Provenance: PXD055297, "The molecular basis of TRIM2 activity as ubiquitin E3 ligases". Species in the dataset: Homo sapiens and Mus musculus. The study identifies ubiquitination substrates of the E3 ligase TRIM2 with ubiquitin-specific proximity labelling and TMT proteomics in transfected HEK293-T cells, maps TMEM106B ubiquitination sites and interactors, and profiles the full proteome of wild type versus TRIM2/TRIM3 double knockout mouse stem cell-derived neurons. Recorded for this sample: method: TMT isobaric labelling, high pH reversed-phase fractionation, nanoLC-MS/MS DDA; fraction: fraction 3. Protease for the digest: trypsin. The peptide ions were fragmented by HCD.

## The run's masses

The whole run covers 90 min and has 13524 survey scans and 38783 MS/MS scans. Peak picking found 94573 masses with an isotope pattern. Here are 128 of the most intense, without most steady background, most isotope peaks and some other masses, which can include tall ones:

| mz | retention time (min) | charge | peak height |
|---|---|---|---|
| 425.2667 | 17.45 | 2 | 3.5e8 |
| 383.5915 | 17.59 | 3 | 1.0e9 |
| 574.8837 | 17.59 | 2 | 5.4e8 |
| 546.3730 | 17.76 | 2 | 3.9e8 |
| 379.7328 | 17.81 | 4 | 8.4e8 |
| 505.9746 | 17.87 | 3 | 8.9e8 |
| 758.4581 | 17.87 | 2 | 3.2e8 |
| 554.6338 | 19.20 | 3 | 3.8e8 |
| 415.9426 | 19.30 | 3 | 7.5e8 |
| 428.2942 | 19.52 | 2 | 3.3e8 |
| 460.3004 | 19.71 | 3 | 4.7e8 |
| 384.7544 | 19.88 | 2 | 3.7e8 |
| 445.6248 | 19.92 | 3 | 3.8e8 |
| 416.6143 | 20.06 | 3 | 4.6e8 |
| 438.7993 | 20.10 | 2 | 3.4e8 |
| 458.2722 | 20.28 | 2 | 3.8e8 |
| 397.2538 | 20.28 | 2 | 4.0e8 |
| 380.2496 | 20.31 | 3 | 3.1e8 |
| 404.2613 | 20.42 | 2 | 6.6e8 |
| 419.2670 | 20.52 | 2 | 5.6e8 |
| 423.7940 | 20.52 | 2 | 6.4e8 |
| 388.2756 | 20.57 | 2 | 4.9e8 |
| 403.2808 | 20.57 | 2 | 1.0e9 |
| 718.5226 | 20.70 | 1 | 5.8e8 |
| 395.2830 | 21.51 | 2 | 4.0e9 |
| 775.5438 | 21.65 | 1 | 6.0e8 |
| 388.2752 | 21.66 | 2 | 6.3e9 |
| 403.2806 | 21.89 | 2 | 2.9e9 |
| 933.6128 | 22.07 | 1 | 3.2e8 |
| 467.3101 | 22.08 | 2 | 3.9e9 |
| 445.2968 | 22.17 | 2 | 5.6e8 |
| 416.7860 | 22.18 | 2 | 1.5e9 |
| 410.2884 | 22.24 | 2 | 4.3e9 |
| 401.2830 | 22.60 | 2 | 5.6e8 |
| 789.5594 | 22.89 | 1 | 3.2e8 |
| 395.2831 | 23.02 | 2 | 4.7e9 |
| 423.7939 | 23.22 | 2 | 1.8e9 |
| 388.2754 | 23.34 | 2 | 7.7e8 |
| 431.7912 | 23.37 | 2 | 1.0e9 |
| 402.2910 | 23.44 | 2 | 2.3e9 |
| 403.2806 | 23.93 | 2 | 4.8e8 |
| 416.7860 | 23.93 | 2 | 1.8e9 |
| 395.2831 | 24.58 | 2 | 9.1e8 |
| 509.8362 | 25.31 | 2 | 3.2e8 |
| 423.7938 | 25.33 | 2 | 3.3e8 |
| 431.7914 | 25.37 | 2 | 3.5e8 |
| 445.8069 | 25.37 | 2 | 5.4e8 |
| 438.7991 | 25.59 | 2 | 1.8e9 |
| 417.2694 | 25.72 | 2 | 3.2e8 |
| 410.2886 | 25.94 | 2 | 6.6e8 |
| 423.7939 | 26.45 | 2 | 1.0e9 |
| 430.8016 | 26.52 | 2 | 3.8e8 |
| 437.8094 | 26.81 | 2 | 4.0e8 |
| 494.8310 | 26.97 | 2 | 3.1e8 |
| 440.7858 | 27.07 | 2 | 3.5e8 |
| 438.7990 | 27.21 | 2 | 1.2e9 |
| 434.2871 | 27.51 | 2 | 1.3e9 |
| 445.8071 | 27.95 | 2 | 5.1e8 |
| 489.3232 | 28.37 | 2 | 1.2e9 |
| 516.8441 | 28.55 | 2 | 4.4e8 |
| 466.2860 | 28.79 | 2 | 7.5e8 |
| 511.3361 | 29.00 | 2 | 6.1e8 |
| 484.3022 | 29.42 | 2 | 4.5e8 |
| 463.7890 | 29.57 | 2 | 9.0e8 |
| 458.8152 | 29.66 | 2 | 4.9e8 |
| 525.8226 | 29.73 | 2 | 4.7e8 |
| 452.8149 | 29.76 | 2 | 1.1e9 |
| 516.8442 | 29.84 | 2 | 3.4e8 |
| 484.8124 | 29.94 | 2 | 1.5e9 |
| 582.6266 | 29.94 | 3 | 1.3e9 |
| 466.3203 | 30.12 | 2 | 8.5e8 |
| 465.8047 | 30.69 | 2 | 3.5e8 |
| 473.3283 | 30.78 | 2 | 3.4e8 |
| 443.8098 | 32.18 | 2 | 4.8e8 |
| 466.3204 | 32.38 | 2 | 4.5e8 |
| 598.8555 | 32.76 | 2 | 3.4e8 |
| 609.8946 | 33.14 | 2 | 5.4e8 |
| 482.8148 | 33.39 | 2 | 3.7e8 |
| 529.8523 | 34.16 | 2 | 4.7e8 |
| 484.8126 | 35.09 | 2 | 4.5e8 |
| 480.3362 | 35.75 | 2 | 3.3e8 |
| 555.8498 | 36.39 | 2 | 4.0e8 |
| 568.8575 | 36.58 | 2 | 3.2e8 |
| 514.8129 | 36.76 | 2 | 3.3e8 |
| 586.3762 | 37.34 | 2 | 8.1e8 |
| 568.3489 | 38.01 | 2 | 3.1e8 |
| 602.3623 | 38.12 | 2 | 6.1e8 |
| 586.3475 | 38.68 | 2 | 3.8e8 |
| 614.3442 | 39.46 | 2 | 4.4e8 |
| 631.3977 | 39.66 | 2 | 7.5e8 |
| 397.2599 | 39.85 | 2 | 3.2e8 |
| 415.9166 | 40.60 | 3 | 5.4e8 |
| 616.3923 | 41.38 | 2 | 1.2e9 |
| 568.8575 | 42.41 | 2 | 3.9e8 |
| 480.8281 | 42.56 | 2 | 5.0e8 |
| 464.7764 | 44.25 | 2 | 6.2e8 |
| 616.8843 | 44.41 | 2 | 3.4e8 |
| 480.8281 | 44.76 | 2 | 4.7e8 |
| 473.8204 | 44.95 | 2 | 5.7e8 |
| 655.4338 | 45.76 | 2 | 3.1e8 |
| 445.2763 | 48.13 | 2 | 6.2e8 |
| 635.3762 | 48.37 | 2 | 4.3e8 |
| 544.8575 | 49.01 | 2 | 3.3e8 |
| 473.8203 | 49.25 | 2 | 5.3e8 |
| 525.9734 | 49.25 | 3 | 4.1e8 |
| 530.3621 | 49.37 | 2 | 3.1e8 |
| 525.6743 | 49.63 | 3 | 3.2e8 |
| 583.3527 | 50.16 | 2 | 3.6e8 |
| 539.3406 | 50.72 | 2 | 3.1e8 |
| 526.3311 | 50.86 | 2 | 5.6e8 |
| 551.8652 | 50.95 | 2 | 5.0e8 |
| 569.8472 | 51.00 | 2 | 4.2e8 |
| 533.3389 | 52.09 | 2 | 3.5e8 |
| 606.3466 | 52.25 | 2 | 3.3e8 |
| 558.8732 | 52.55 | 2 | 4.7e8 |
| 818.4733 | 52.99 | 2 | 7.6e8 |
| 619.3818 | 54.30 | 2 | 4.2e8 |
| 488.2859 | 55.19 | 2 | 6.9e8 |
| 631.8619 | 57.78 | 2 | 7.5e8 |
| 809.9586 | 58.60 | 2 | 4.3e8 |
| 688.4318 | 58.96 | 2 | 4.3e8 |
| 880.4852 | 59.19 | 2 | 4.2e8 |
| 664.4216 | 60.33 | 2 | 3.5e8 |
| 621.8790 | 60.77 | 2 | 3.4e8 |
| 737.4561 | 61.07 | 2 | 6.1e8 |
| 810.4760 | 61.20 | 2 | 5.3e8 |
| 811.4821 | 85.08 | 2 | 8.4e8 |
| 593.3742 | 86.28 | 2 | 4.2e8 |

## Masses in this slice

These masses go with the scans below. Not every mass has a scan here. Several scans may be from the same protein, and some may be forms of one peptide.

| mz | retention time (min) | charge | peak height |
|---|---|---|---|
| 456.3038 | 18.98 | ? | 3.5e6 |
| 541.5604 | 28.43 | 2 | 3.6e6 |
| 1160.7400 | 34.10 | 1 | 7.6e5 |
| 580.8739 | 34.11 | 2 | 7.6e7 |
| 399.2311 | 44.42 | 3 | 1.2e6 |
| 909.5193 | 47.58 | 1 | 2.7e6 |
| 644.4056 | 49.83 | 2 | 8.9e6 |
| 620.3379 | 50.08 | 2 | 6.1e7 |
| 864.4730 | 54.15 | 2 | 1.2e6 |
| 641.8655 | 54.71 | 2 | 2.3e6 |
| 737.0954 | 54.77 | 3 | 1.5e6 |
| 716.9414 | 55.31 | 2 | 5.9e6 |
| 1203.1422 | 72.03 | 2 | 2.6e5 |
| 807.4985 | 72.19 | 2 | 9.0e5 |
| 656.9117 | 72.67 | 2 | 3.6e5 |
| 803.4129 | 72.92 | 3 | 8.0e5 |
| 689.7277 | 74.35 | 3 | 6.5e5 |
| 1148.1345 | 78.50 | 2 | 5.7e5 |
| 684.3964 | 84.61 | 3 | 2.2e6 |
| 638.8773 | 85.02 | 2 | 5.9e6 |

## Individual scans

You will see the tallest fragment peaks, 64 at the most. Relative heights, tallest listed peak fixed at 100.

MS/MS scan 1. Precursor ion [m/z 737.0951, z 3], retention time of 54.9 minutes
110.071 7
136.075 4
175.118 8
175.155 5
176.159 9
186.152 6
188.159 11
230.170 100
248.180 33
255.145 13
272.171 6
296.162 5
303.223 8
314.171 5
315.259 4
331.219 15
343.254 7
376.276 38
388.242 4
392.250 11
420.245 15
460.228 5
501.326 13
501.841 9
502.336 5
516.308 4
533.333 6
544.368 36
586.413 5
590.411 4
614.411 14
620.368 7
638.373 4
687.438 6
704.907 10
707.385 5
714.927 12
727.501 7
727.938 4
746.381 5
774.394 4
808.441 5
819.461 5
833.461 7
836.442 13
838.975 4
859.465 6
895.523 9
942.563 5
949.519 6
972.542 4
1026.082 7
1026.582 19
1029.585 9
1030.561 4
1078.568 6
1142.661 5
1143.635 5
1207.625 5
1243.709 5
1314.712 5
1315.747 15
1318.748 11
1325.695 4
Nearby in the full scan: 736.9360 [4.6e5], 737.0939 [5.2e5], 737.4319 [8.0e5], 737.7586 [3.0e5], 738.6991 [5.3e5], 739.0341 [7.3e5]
Interpretation: (tmt)-W(kyn)LSSEIEETK(tmt)PAK(tmt) - very likely
From: NADH dehydrogenase [ubiquinone] 1 alpha subcomplex subunit 9, mitochondrial (Ndufa9, Q9DC69)
Peak annotations: whole tag 230.170 | y1 376.276 | a1 392.250 | b1 420.245 | y5++ 501.841 | b2 533.333 | y3 544.368 | b3 620.368 | y8++ 687.438 | b4 707.385 | a5 808.441 | b10++ 833.461 | b5 836.442 | y11++ 838.975 | y12++ 895.523 | b6 949.519 | b7 1078.568 | b8 1207.625 | y7-NH3 1243.709

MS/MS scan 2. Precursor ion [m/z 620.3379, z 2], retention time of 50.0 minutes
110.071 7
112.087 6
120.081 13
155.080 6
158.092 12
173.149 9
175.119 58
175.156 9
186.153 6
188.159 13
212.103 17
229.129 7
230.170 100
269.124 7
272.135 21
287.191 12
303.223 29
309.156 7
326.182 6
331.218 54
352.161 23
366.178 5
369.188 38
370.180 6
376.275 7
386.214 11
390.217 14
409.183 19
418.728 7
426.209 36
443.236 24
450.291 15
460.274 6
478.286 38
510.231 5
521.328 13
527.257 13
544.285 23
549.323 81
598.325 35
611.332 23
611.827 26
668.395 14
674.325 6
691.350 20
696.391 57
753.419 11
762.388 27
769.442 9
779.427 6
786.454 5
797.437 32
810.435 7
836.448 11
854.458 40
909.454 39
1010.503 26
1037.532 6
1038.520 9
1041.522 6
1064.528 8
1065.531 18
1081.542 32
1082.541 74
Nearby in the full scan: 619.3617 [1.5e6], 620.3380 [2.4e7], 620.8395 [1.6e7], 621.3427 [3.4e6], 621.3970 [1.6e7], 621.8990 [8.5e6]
Interpretation: (tmt)-TFAFTGPNR - near certain
From: NADH dehydrogenase [ubiquinone] 1 alpha subcomplex subunit 9, mitochondrial (Ndufa9, Q9DC69)
Peak annotations: immonium R-NH3 112.087 | immonium F 120.081 | internal GP 155.080 | y1-NH3 158.092 | y1 175.119 | internal PN 212.103 | whole tag 230.170 | internal GPN 269.124 | y2-NH3 272.135 | a1 303.223 | b1 331.218 | internal FAF 366.178 | y3-NH3 369.188 | y3 386.214 | y4-NH3 426.209 | y4 443.236 | a2 450.291 | b2-H2O 460.274 | b2 478.286 | a3 521.328 | y5-NH3 527.257 | y5 544.285 | b3 549.323 | prec-H2O++ 611.332 | prec-NH3++ 611.827 | a4 668.395 | y6-NH3 674.325 | y6 691.350 | b4 696.391 | y7 762.388 | a5 769.442 | b5-H2O 779.427 | b5 797.437 | b6-H2O 836.448 | b6 854.458 | y8 909.454

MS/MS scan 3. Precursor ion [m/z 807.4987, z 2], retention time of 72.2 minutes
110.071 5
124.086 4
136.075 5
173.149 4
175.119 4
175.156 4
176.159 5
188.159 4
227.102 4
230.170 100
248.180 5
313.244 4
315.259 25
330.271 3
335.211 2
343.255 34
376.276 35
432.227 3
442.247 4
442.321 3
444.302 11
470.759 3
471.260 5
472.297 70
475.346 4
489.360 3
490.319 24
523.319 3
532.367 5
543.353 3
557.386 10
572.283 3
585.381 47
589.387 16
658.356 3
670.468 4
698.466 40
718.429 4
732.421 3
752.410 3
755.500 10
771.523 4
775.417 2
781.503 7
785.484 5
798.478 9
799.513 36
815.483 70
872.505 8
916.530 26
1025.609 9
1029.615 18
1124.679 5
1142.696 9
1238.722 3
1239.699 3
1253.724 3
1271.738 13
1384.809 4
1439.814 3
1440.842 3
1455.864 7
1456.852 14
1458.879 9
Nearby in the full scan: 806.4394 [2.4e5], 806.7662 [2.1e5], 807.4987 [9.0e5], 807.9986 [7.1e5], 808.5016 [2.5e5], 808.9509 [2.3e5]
Interpretation: (tmt)-IEILTPEVNK(tmt) - near certain
From: Pre-mRNA-splicing factor 18 (Prpf18, Q8BM39)
Peak annotations: internal PE 227.102 | whole tag 230.170 | a1 315.259 | b1 343.255 | y1 376.276 | a2 444.302 | b2 472.297 | y2 490.319 | a3 557.386 | b3 585.381 | y3 589.387 | a4 670.468 | b4 698.466 | y4 718.429 | a5 771.523 | b5-H2O 781.503 | b5 799.513 | y5 815.483 | y6 916.530 | b7 1025.609 | y7 1029.615 | b8 1124.679 | y8 1142.696 | b9 1238.722 | y9-H2O 1253.724 | y9 1271.738

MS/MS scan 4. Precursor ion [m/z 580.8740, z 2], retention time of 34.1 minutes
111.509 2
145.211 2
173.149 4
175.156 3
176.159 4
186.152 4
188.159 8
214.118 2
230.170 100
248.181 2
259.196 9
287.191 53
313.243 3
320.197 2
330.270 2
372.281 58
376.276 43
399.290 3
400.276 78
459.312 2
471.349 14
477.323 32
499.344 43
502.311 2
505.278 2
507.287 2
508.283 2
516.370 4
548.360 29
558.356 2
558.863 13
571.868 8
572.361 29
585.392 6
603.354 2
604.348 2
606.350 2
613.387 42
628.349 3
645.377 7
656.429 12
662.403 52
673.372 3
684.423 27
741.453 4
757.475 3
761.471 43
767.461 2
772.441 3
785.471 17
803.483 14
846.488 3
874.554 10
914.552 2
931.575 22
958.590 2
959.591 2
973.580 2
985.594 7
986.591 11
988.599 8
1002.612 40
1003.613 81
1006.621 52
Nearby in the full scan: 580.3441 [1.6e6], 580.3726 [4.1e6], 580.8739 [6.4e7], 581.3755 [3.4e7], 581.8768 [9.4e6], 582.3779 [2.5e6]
Interpretation: (tmt)-GIVNATK(tmt) - near certain
From: NADH dehydrogenase [ubiquinone] 1 alpha subcomplex subunit 9, mitochondrial (Ndufa9, Q9DC69)
Peak annotations: internal VN 214.118 | whole tag 230.170 | a1 259.196 | b1 287.191 | a2 372.281 | y1 376.276 | b2 400.276 | y2-H2O 459.312 | a3 471.349 | y2 477.323 | b3 499.344 | y3 548.360 | prec-H2O++ 571.868 | prec-NH3++ 572.361 | a4 585.392 | b4 613.387 | y4-NH3 645.377 | a5 656.429 | y4 662.403 | b5 684.423 | a6 757.475 | y5 761.471 | b6-H2O 767.461 | b6 785.471 | y6 874.554

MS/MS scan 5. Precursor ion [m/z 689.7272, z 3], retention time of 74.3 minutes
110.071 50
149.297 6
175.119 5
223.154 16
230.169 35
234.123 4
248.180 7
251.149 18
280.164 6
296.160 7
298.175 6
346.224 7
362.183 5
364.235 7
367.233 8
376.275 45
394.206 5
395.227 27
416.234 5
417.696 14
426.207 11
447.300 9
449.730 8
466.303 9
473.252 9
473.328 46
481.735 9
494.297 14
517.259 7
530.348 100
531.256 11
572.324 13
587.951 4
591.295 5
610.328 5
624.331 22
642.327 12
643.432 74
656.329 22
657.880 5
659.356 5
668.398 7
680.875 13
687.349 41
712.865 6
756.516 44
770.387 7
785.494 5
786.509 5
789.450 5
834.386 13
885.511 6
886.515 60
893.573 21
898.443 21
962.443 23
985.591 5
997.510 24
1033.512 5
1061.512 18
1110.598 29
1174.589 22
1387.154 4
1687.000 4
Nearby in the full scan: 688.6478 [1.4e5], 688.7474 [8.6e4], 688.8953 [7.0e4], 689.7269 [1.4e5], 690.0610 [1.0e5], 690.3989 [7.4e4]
Interpretation: (tmt)-NEVDM(ox)QVLHLLGPK(tmt) - near certain
From: Glutamine--tRNA ligase (Qars1, Q8BML9)
Peak annotations: immonium H 110.071 | internal LH-CO 223.154 | whole tag 230.169 | internal LH 251.149 | internal LHL 364.235 | y1 376.275 | b2 473.252 | y2 473.328 | y3 530.348 | b3 572.324 | y4 643.432 | b9++ 656.329 | a4 659.356 | b4 687.349 | b10++ 712.865 | y5 756.516 | b5-CH4SO 770.387 | y12-NH3++ 789.450 | b5 834.386 | y6 893.573 | b6-CH4SO 898.443 | b6 962.443 | b7-CH4SO 997.510 | a7 1033.512 | b7 1061.512 | b8-CH4SO 1110.598 | b8 1174.589

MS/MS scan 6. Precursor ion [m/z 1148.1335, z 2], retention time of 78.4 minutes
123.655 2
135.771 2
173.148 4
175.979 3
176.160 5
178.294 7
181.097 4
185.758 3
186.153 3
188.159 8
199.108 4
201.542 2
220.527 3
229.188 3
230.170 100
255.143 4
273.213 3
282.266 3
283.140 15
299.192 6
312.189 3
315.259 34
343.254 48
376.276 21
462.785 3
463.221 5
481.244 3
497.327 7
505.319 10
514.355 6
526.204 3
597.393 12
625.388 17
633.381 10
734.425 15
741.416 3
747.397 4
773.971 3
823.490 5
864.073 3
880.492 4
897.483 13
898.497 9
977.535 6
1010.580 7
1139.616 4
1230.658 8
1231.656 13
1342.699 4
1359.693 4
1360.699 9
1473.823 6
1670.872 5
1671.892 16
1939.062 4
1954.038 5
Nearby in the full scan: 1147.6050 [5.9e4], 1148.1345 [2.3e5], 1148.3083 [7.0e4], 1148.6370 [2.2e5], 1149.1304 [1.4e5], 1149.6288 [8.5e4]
Interpretation: (tmt)-LPGQPTIEGYLYTQEK(tmt) - near certain
From: Oligophrenin-1 (Ophn1, Q99J31)
Peak annotations: internal PT-H2O 181.097 | internal PT 199.108 | whole tag 230.170 | internal PGQ 283.140 | internal PTI 312.189 | a1 315.259 | b1 343.254 | y1 376.276 | internal IEGY 463.221 | internal PGQPT 481.244 | b3 497.327 | y2 505.319 | a4 597.393 | b4 625.388 | y3 633.381 | y4 734.425 | b6 823.490 | y5 897.483 | y6 1010.580 | prec-NH3++ 1139.616 | y8 1230.658 | y9 1359.693 | y12 1670.872

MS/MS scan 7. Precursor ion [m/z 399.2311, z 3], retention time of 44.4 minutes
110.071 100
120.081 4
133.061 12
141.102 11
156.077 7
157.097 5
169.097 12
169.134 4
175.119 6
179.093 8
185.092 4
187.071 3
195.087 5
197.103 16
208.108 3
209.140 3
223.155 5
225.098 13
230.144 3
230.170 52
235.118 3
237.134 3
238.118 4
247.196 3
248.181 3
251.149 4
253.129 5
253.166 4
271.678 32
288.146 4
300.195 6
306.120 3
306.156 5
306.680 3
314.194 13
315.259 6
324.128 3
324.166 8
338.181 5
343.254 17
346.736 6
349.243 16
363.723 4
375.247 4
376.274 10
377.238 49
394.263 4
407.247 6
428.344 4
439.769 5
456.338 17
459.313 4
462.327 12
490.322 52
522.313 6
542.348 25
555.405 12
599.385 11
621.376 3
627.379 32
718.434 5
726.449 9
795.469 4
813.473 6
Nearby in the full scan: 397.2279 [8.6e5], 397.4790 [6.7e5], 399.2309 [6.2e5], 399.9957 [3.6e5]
Interpretation: (tmt)-FIHVSHLN - very likely
From: NADH dehydrogenase [ubiquinone] 1 alpha subcomplex subunit 9, mitochondrial (Ndufa9, Q9DC69)
Peak annotations: immonium H 110.071 | immonium F 120.081 | y1 133.061 | internal SH-CO 197.103 | internal HV-CO 209.140 | internal IH-CO 223.155 | internal SH 225.098 | whole tag 230.170 | internal HV 237.134 | internal IH 251.149 | internal HVS-H2O 306.156 | b3++ 314.194 | internal HVS 324.166 | internal SHL 338.181 | a1 349.243 | b1 377.238 | b5++ 407.247 | a2 462.327 | b2 490.322 | a3 599.385 | b3 627.379 | b4 726.449 | b5-H2O 795.469 | b5 813.473

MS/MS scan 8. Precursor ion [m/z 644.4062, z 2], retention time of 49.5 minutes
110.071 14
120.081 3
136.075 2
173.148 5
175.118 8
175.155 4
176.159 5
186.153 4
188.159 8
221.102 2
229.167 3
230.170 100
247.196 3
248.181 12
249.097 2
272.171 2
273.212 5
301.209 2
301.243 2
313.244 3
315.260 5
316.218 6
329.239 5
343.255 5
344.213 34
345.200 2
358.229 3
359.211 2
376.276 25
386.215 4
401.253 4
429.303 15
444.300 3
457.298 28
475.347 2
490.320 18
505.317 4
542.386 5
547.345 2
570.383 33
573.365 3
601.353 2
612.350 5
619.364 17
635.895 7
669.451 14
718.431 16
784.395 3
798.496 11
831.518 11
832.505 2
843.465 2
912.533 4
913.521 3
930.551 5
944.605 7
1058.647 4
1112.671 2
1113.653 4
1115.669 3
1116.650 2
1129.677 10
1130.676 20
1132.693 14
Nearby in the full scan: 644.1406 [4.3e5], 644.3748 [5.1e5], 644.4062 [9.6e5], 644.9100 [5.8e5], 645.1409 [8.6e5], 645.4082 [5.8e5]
Interpretation: (tmt)-NLLVENK(tmt) - likely; (tmt)-NILVENK(tmt) - long shot
From: Pre-mRNA-splicing factor 18 (Prpf18, Q8BM39) (or a close relative)
Peak annotations, assuming the first: whole tag 230.170 | a1 316.218 | b1 344.213 | y1 376.276 | a2 429.303 | b2 457.298 | y2 490.320 | a3 542.386 | b3 570.383 | y3-H2O 601.353 | y3 619.364 | prec-NH3++ 635.895 | b4 669.451 | y4 718.431 | b5 798.496 | y5 831.518 | b6 912.533 | y6 944.605

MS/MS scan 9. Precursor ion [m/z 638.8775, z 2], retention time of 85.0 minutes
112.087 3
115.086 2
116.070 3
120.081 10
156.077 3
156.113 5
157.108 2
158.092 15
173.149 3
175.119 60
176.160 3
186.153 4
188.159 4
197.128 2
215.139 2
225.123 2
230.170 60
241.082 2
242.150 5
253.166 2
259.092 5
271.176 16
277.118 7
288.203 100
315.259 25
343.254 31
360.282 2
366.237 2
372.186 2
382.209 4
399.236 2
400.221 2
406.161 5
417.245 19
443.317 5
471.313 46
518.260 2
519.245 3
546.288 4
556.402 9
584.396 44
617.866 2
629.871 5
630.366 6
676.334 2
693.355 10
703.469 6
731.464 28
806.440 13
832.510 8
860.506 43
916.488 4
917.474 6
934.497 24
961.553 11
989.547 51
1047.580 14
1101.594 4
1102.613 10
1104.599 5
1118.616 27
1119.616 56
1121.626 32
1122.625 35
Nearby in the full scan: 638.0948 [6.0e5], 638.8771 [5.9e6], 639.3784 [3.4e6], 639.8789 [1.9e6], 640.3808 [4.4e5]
Interpretation: (tmt)-LQLFEELR - near certain
From: Pyruvate kinase PKM (Pkm, P52480)
Peak annotations: immonium R-NH3 112.087 | immonium F 120.081 | y1-H2O 157.108 | y1-NH3 158.092 | y1 175.119 | whole tag 230.170 | internal EE-H2O 241.082 | internal QL 242.150 | internal EE 259.092 | y2-NH3 271.176 | internal FE 277.118 | y2 288.203 | a1 315.259 | b1 343.254 | y3-H2O 399.236 | y3-NH3 400.221 | internal FEE 406.161 | y3 417.245 | a2 443.317 | b2 471.313 | internal QLFE 518.260 | internal LFEE 519.245 | y4 546.288 | a3 556.402 | b3 584.396 | prec-H2O++ 629.871 | prec-NH3++ 630.366 | y5-NH3 676.334 | y5 693.355 | a4 703.469 | b4 731.464 | y6 806.440 | a5 832.510 | b5 860.506 | y7-H2O 916.488 | y7-NH3 917.474 | y7 934.497 | a6 961.553 | b6 989.547

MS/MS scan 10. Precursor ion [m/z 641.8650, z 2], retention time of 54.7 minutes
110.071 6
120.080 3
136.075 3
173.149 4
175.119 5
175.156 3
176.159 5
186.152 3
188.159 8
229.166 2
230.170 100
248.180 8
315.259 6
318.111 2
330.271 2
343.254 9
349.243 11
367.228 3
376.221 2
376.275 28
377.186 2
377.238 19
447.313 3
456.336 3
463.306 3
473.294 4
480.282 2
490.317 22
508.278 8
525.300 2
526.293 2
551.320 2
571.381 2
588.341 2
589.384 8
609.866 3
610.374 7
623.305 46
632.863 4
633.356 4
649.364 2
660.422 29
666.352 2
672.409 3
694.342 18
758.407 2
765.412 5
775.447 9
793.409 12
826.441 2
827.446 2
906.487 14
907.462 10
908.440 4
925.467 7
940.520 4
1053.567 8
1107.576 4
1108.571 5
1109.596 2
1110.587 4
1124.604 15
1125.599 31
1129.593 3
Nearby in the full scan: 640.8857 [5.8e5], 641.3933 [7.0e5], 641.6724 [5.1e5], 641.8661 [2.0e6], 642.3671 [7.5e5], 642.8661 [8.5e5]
Interpretation: (tmt)-FMDAVNK(tmt) - near certain
From: Isoform 2 of Histone-lysine N-methyltransferase SETDB1 (Setdb1, O88974-2) (or a close relative)
Peak annotations: immonium F 120.080 | whole tag 230.170 | internal MDA 318.111 | a1 349.243 | y1 376.275 | b1 377.238 | y2-NH3 473.294 | a2 480.282 | y2 490.317 | b2 508.278 | y3 589.384 | b3 623.305 | prec-H2O++ 632.863 | prec-NH3++ 633.356 | y4 660.422 | a4 666.352 | b4 694.342 | a5 765.412 | y5 775.447 | b5 793.409 | y6 906.487

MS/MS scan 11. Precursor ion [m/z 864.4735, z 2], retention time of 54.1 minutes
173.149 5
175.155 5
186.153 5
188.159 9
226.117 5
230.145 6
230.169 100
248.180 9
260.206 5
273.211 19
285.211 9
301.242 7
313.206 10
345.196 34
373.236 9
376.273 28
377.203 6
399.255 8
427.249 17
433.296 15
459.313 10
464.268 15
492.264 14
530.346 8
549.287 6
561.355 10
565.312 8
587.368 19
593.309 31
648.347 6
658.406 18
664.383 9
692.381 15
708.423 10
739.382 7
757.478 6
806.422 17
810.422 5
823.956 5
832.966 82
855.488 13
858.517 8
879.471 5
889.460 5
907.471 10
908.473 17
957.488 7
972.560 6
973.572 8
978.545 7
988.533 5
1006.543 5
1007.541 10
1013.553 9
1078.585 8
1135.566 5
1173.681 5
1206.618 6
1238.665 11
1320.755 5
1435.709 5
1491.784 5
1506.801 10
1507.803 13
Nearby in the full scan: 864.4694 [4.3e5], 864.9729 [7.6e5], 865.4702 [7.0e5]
Interpretation: (tmt)-DFTVNTVAGAM(ox)K(tmt) - near certain
From: Rho GTPase-activating protein 35 (Arhgap35, Q91YM2)
Peak annotations: whole tag 230.169 | b1 345.196 | y1 376.273 | y2-CH4SO 459.313 | a2 464.268 | b2 492.264 | y3-CH4SO 530.346 | a3 565.312 | y4-CH4SO 587.368 | b3 593.309 | y5-CH4SO 658.406 | a4 664.383 | b4 692.381 | y6-CH4SO 757.478 | b5 806.422 | y7-CH4SO 858.517 | a6 879.471 | b6-H2O 889.460 | b6 907.471 | y8-CH4SO 972.560 | a7 978.545 | b7-H2O 988.533 | b7 1006.543

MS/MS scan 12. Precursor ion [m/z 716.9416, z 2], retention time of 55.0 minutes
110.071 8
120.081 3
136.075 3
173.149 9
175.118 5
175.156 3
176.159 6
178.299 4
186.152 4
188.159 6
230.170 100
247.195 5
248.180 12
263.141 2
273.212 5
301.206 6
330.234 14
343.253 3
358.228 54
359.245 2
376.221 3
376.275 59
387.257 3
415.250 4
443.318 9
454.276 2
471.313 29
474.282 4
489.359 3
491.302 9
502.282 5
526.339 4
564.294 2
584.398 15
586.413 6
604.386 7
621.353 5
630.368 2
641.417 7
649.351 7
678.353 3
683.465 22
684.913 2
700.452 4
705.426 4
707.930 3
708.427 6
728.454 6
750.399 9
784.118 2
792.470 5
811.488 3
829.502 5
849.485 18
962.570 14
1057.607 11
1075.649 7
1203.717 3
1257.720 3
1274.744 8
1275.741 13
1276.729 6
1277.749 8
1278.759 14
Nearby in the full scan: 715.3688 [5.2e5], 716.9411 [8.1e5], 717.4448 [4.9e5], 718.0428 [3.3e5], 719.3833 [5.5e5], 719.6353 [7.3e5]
Interpretation: (tmt)-QILGSTIDK(tmt) - near certain
From: Glutamine--tRNA ligase (Qars1, Q8BML9)
Peak annotations: whole tag 230.170 | a1 330.234 | b1 358.228 | y1-NH3 359.245 | y1 376.275 | a2 443.318 | b2 471.313 | y2 491.302 | b3 584.398 | y3 604.386 | b4 641.417 | a5 700.452 | prec-H2O++ 707.930 | prec-NH3++ 708.427 | b5 728.454 | y5 792.470 | b6-H2O 811.488 | b6 829.502 | y6 849.485 | y7 962.570 | b8 1057.607 | y8 1075.649

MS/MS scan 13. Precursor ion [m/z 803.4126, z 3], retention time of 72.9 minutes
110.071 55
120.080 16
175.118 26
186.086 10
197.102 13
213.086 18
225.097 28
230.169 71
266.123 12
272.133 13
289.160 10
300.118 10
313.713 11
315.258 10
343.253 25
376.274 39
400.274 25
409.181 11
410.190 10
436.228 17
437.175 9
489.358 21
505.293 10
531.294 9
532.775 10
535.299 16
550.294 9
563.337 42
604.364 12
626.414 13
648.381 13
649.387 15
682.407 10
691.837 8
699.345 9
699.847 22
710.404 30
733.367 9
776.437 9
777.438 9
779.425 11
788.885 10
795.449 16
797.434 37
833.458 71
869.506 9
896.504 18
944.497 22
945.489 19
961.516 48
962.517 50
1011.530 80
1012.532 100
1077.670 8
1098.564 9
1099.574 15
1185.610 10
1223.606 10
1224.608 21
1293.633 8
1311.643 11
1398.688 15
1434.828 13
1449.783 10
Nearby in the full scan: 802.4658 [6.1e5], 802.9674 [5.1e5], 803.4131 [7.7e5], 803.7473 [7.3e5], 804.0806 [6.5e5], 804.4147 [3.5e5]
Interpretation: (tmt)-LGYFSVDPDSHQGQIVFNR - near certain
From: Glutamine--tRNA ligase (Qars1, Q8BML9)
Peak annotations: immonium H 110.071 | immonium F 120.080 | y1 175.118 | internal QG 186.086 | internal SH-CO 197.102 | internal DP 213.086 | internal SH 225.097 | whole tag 230.169 | internal HQ 266.123 | y2-NH3 272.133 | y2 289.160 | internal PDS 300.118 | a1 315.258 | b1 343.253 | b2 400.274 | y3 436.228 | internal PDSH 437.175 | y4 535.299 | b3 563.337 | y5 648.381 | a4 682.407 | y12++ 699.345 | b4 710.404 | y6 776.437 | b5-H2O 779.425 | b5 797.434 | y7 833.458 | b6 896.504 | y8-NH3 944.497 | y8 961.516 | y8 isotope 962.517 | b7 1011.530 | b7 isotope 1012.532 | y10 1185.610 | b9 1223.606

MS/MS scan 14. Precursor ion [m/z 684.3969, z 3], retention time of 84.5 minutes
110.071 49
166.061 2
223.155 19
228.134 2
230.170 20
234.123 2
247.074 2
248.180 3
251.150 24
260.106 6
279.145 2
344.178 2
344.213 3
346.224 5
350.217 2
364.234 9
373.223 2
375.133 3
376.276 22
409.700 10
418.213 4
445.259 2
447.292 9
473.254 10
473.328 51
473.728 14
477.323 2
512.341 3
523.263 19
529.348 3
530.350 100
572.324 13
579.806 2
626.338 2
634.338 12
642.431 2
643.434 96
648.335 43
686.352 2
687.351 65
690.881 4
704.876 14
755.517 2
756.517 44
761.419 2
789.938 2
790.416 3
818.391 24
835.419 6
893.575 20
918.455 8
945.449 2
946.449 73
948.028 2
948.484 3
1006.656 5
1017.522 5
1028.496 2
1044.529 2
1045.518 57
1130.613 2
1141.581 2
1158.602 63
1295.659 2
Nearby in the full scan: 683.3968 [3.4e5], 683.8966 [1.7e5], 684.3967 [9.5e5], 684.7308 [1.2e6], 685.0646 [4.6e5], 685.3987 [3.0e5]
Against scan 5, this peptide measures about 15.99 Da lighter. The peaks in common include scan 5's b3, b4, y1, y2, y3, y4, y5 and y6. Shifted by that mass, divided by the ion's charge: scan 5's b5 to 818.391, b6 to 946.449, b7 to 1045.518, b8 to 1158.602, b9++ to 648.335.
Interpretation: (tmt)-NEVDMQVLHLLGPK(tmt) - near certain
From: Glutamine--tRNA ligase (Qars1, Q8BML9)
Peak annotations: immonium H 110.071 | internal LH-CO 223.155 | internal QV 228.134 | whole tag 230.170 | internal DM 247.074 | internal LH 251.150 | internal MQ 260.106 | b1 344.213 | internal VLH 350.217 | internal LHL 364.234 | internal DMQ 375.133 | y1 376.276 | a2 445.259 | y6++ 447.292 | b2 473.254 | y2 473.328 | y3-H2O 512.341 | y3 530.350 | b3 572.324 | y4 643.434 | b9++ 648.335 | b4 687.351 | b10++ 704.876 | y5 756.517 | b11++ 761.419 | b5 818.391 | y6 893.575 | a6 918.455 | b6 946.449 | y7 1006.656 | a7 1017.522 | b7-NH3 1028.496 | b7 1045.518 | a8 1130.613 | b8-NH3 1141.581 | b8 1158.602 | b9 1295.659

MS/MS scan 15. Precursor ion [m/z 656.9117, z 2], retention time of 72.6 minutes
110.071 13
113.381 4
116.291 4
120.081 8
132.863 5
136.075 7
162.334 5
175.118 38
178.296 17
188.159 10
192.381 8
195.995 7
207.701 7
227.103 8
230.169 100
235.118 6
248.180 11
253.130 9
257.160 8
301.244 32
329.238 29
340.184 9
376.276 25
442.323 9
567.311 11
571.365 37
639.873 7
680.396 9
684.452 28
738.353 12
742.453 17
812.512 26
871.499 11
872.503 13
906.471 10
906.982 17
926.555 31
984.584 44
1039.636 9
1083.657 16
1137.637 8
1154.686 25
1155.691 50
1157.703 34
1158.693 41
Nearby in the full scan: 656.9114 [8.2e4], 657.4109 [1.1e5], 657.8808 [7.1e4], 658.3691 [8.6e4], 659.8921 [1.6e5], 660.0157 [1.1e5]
Interpretation: (tmt)-VIELQNIVR - near certain
From: Glutamine--tRNA ligase (Qars1, Q8BML9)
Peak annotations: y1 175.118 | whole tag 230.169 | y2-NH3 257.160 | a1 301.244 | b1 329.238 | b2 442.323 | b3 571.365 | b4 684.452 | y6 742.453 | b5 812.512 | y7 871.499 | b6 926.555 | y8 984.584 | b7 1039.636

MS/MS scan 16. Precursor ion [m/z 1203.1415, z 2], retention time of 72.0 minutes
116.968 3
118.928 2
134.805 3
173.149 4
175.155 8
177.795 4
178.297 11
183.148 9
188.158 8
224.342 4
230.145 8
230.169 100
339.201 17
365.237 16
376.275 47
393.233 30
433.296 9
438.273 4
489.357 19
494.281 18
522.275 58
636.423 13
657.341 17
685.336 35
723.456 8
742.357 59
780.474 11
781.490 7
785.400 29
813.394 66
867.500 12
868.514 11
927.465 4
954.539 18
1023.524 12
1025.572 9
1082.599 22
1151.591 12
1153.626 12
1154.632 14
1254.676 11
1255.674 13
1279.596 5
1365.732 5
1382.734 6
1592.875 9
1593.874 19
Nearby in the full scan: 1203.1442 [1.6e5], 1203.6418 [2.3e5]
Interpretation: (tmt)-YEYGAPLQTAGASSGSFLK(tmt) - near certain
From: Tectonic-1 (Tctn1, Q8BZ64)
Peak annotations: whole tag 230.169 | internal PLQ 339.201 | a1 365.237 | y1 376.275 | b1 393.233 | y2 489.357 | a2 494.281 | b2 522.275 | y3 636.423 | a3 657.341 | b3 685.336 | y4 723.456 | b4 742.357 | y5 780.474 | a5 785.400 | b5 813.394 | y6 867.500 | y7 954.539 | b7 1023.524 | y8 1025.572 | y9 1082.599 | b8 1151.591 | y10 1153.626 | y10 isotope 1154.632 | y11 1254.676 | y11 isotope 1255.674 | y12-NH3 1365.732 | y12 1382.734 | y14 1592.875

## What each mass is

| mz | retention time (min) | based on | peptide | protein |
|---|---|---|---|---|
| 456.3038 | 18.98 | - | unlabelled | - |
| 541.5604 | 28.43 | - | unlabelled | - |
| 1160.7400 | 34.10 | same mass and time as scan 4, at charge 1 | (tmt)-GIVNATK(tmt) | Ndufa9 |
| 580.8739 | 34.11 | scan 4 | (tmt)-GIVNATK(tmt) | Ndufa9 |
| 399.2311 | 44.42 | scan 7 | (tmt)-FIHVSHLN | Ndufa9 |
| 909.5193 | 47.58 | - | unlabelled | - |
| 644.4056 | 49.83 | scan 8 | (tmt)-NLLVENK(tmt) (I or L uncertain) | Prpf18 (or a close relative) |
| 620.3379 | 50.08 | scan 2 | (tmt)-TFAFTGPNR | Ndufa9 |
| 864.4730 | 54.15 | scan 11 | (tmt)-DFTVNTVAGAM(ox)K(tmt) | Arhgap35 |
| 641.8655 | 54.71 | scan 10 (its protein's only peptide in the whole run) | (tmt)-FMDAVNK(tmt) | Setdb1 (or a close relative) (rests on one peptide) |
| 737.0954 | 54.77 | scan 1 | (tmt)-W(kyn)LSSEIEETK(tmt)PAK(tmt) | Ndufa9 |
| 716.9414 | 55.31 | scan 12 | (tmt)-QILGSTIDK(tmt) | Qars1 |
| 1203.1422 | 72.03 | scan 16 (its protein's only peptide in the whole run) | (tmt)-YEYGAPLQTAGASSGSFLK(tmt) | Tctn1 (rests on one peptide) |
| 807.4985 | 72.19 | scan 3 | (tmt)-IEILTPEVNK(tmt) | Prpf18 |
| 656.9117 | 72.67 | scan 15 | (tmt)-VIELQNIVR | Qars1 |
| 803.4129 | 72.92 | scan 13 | (tmt)-LGYFSVDPDSHQGQIVFNR | Qars1 |
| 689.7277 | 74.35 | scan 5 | (tmt)-NEVDM(ox)QVLHLLGPK(tmt) | Qars1 |
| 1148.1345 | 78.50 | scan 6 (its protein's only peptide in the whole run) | (tmt)-LPGQPTIEGYLYTQEK(tmt) | Ophn1 (rests on one peptide) |
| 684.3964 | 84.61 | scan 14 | (tmt)-NEVDMQVLHLLGPK(tmt) | Qars1 |
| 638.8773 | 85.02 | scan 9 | (tmt)-LQLFEELR | Pkm |

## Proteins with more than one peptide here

- Scans 1, 2, 4 and 7: 4 peptides of NADH dehydrogenase [ubiquinone] 1 alpha subcomplex subunit 9, mitochondrial (Ndufa9, Q9DC69). These scans cover residues 164-171, 248-254, 262-270 and 361-373 of its 377 residues.
- Scans 3 and 8: 2 peptides of Pre-mRNA-splicing factor 18 (Prpf18, Q8BM39). These scans cover residues 19-25 and 112-121 of its 342 residues. 1 of the peptides could also come from a close relative.
- Scans 5, 12, 13, 14 and 15: 4 peptides of Glutamine--tRNA ligase (Qars1, Q8BML9). These scans cover residues 42-50, 167-180, 644-652 and 746-764 of its 775 residues.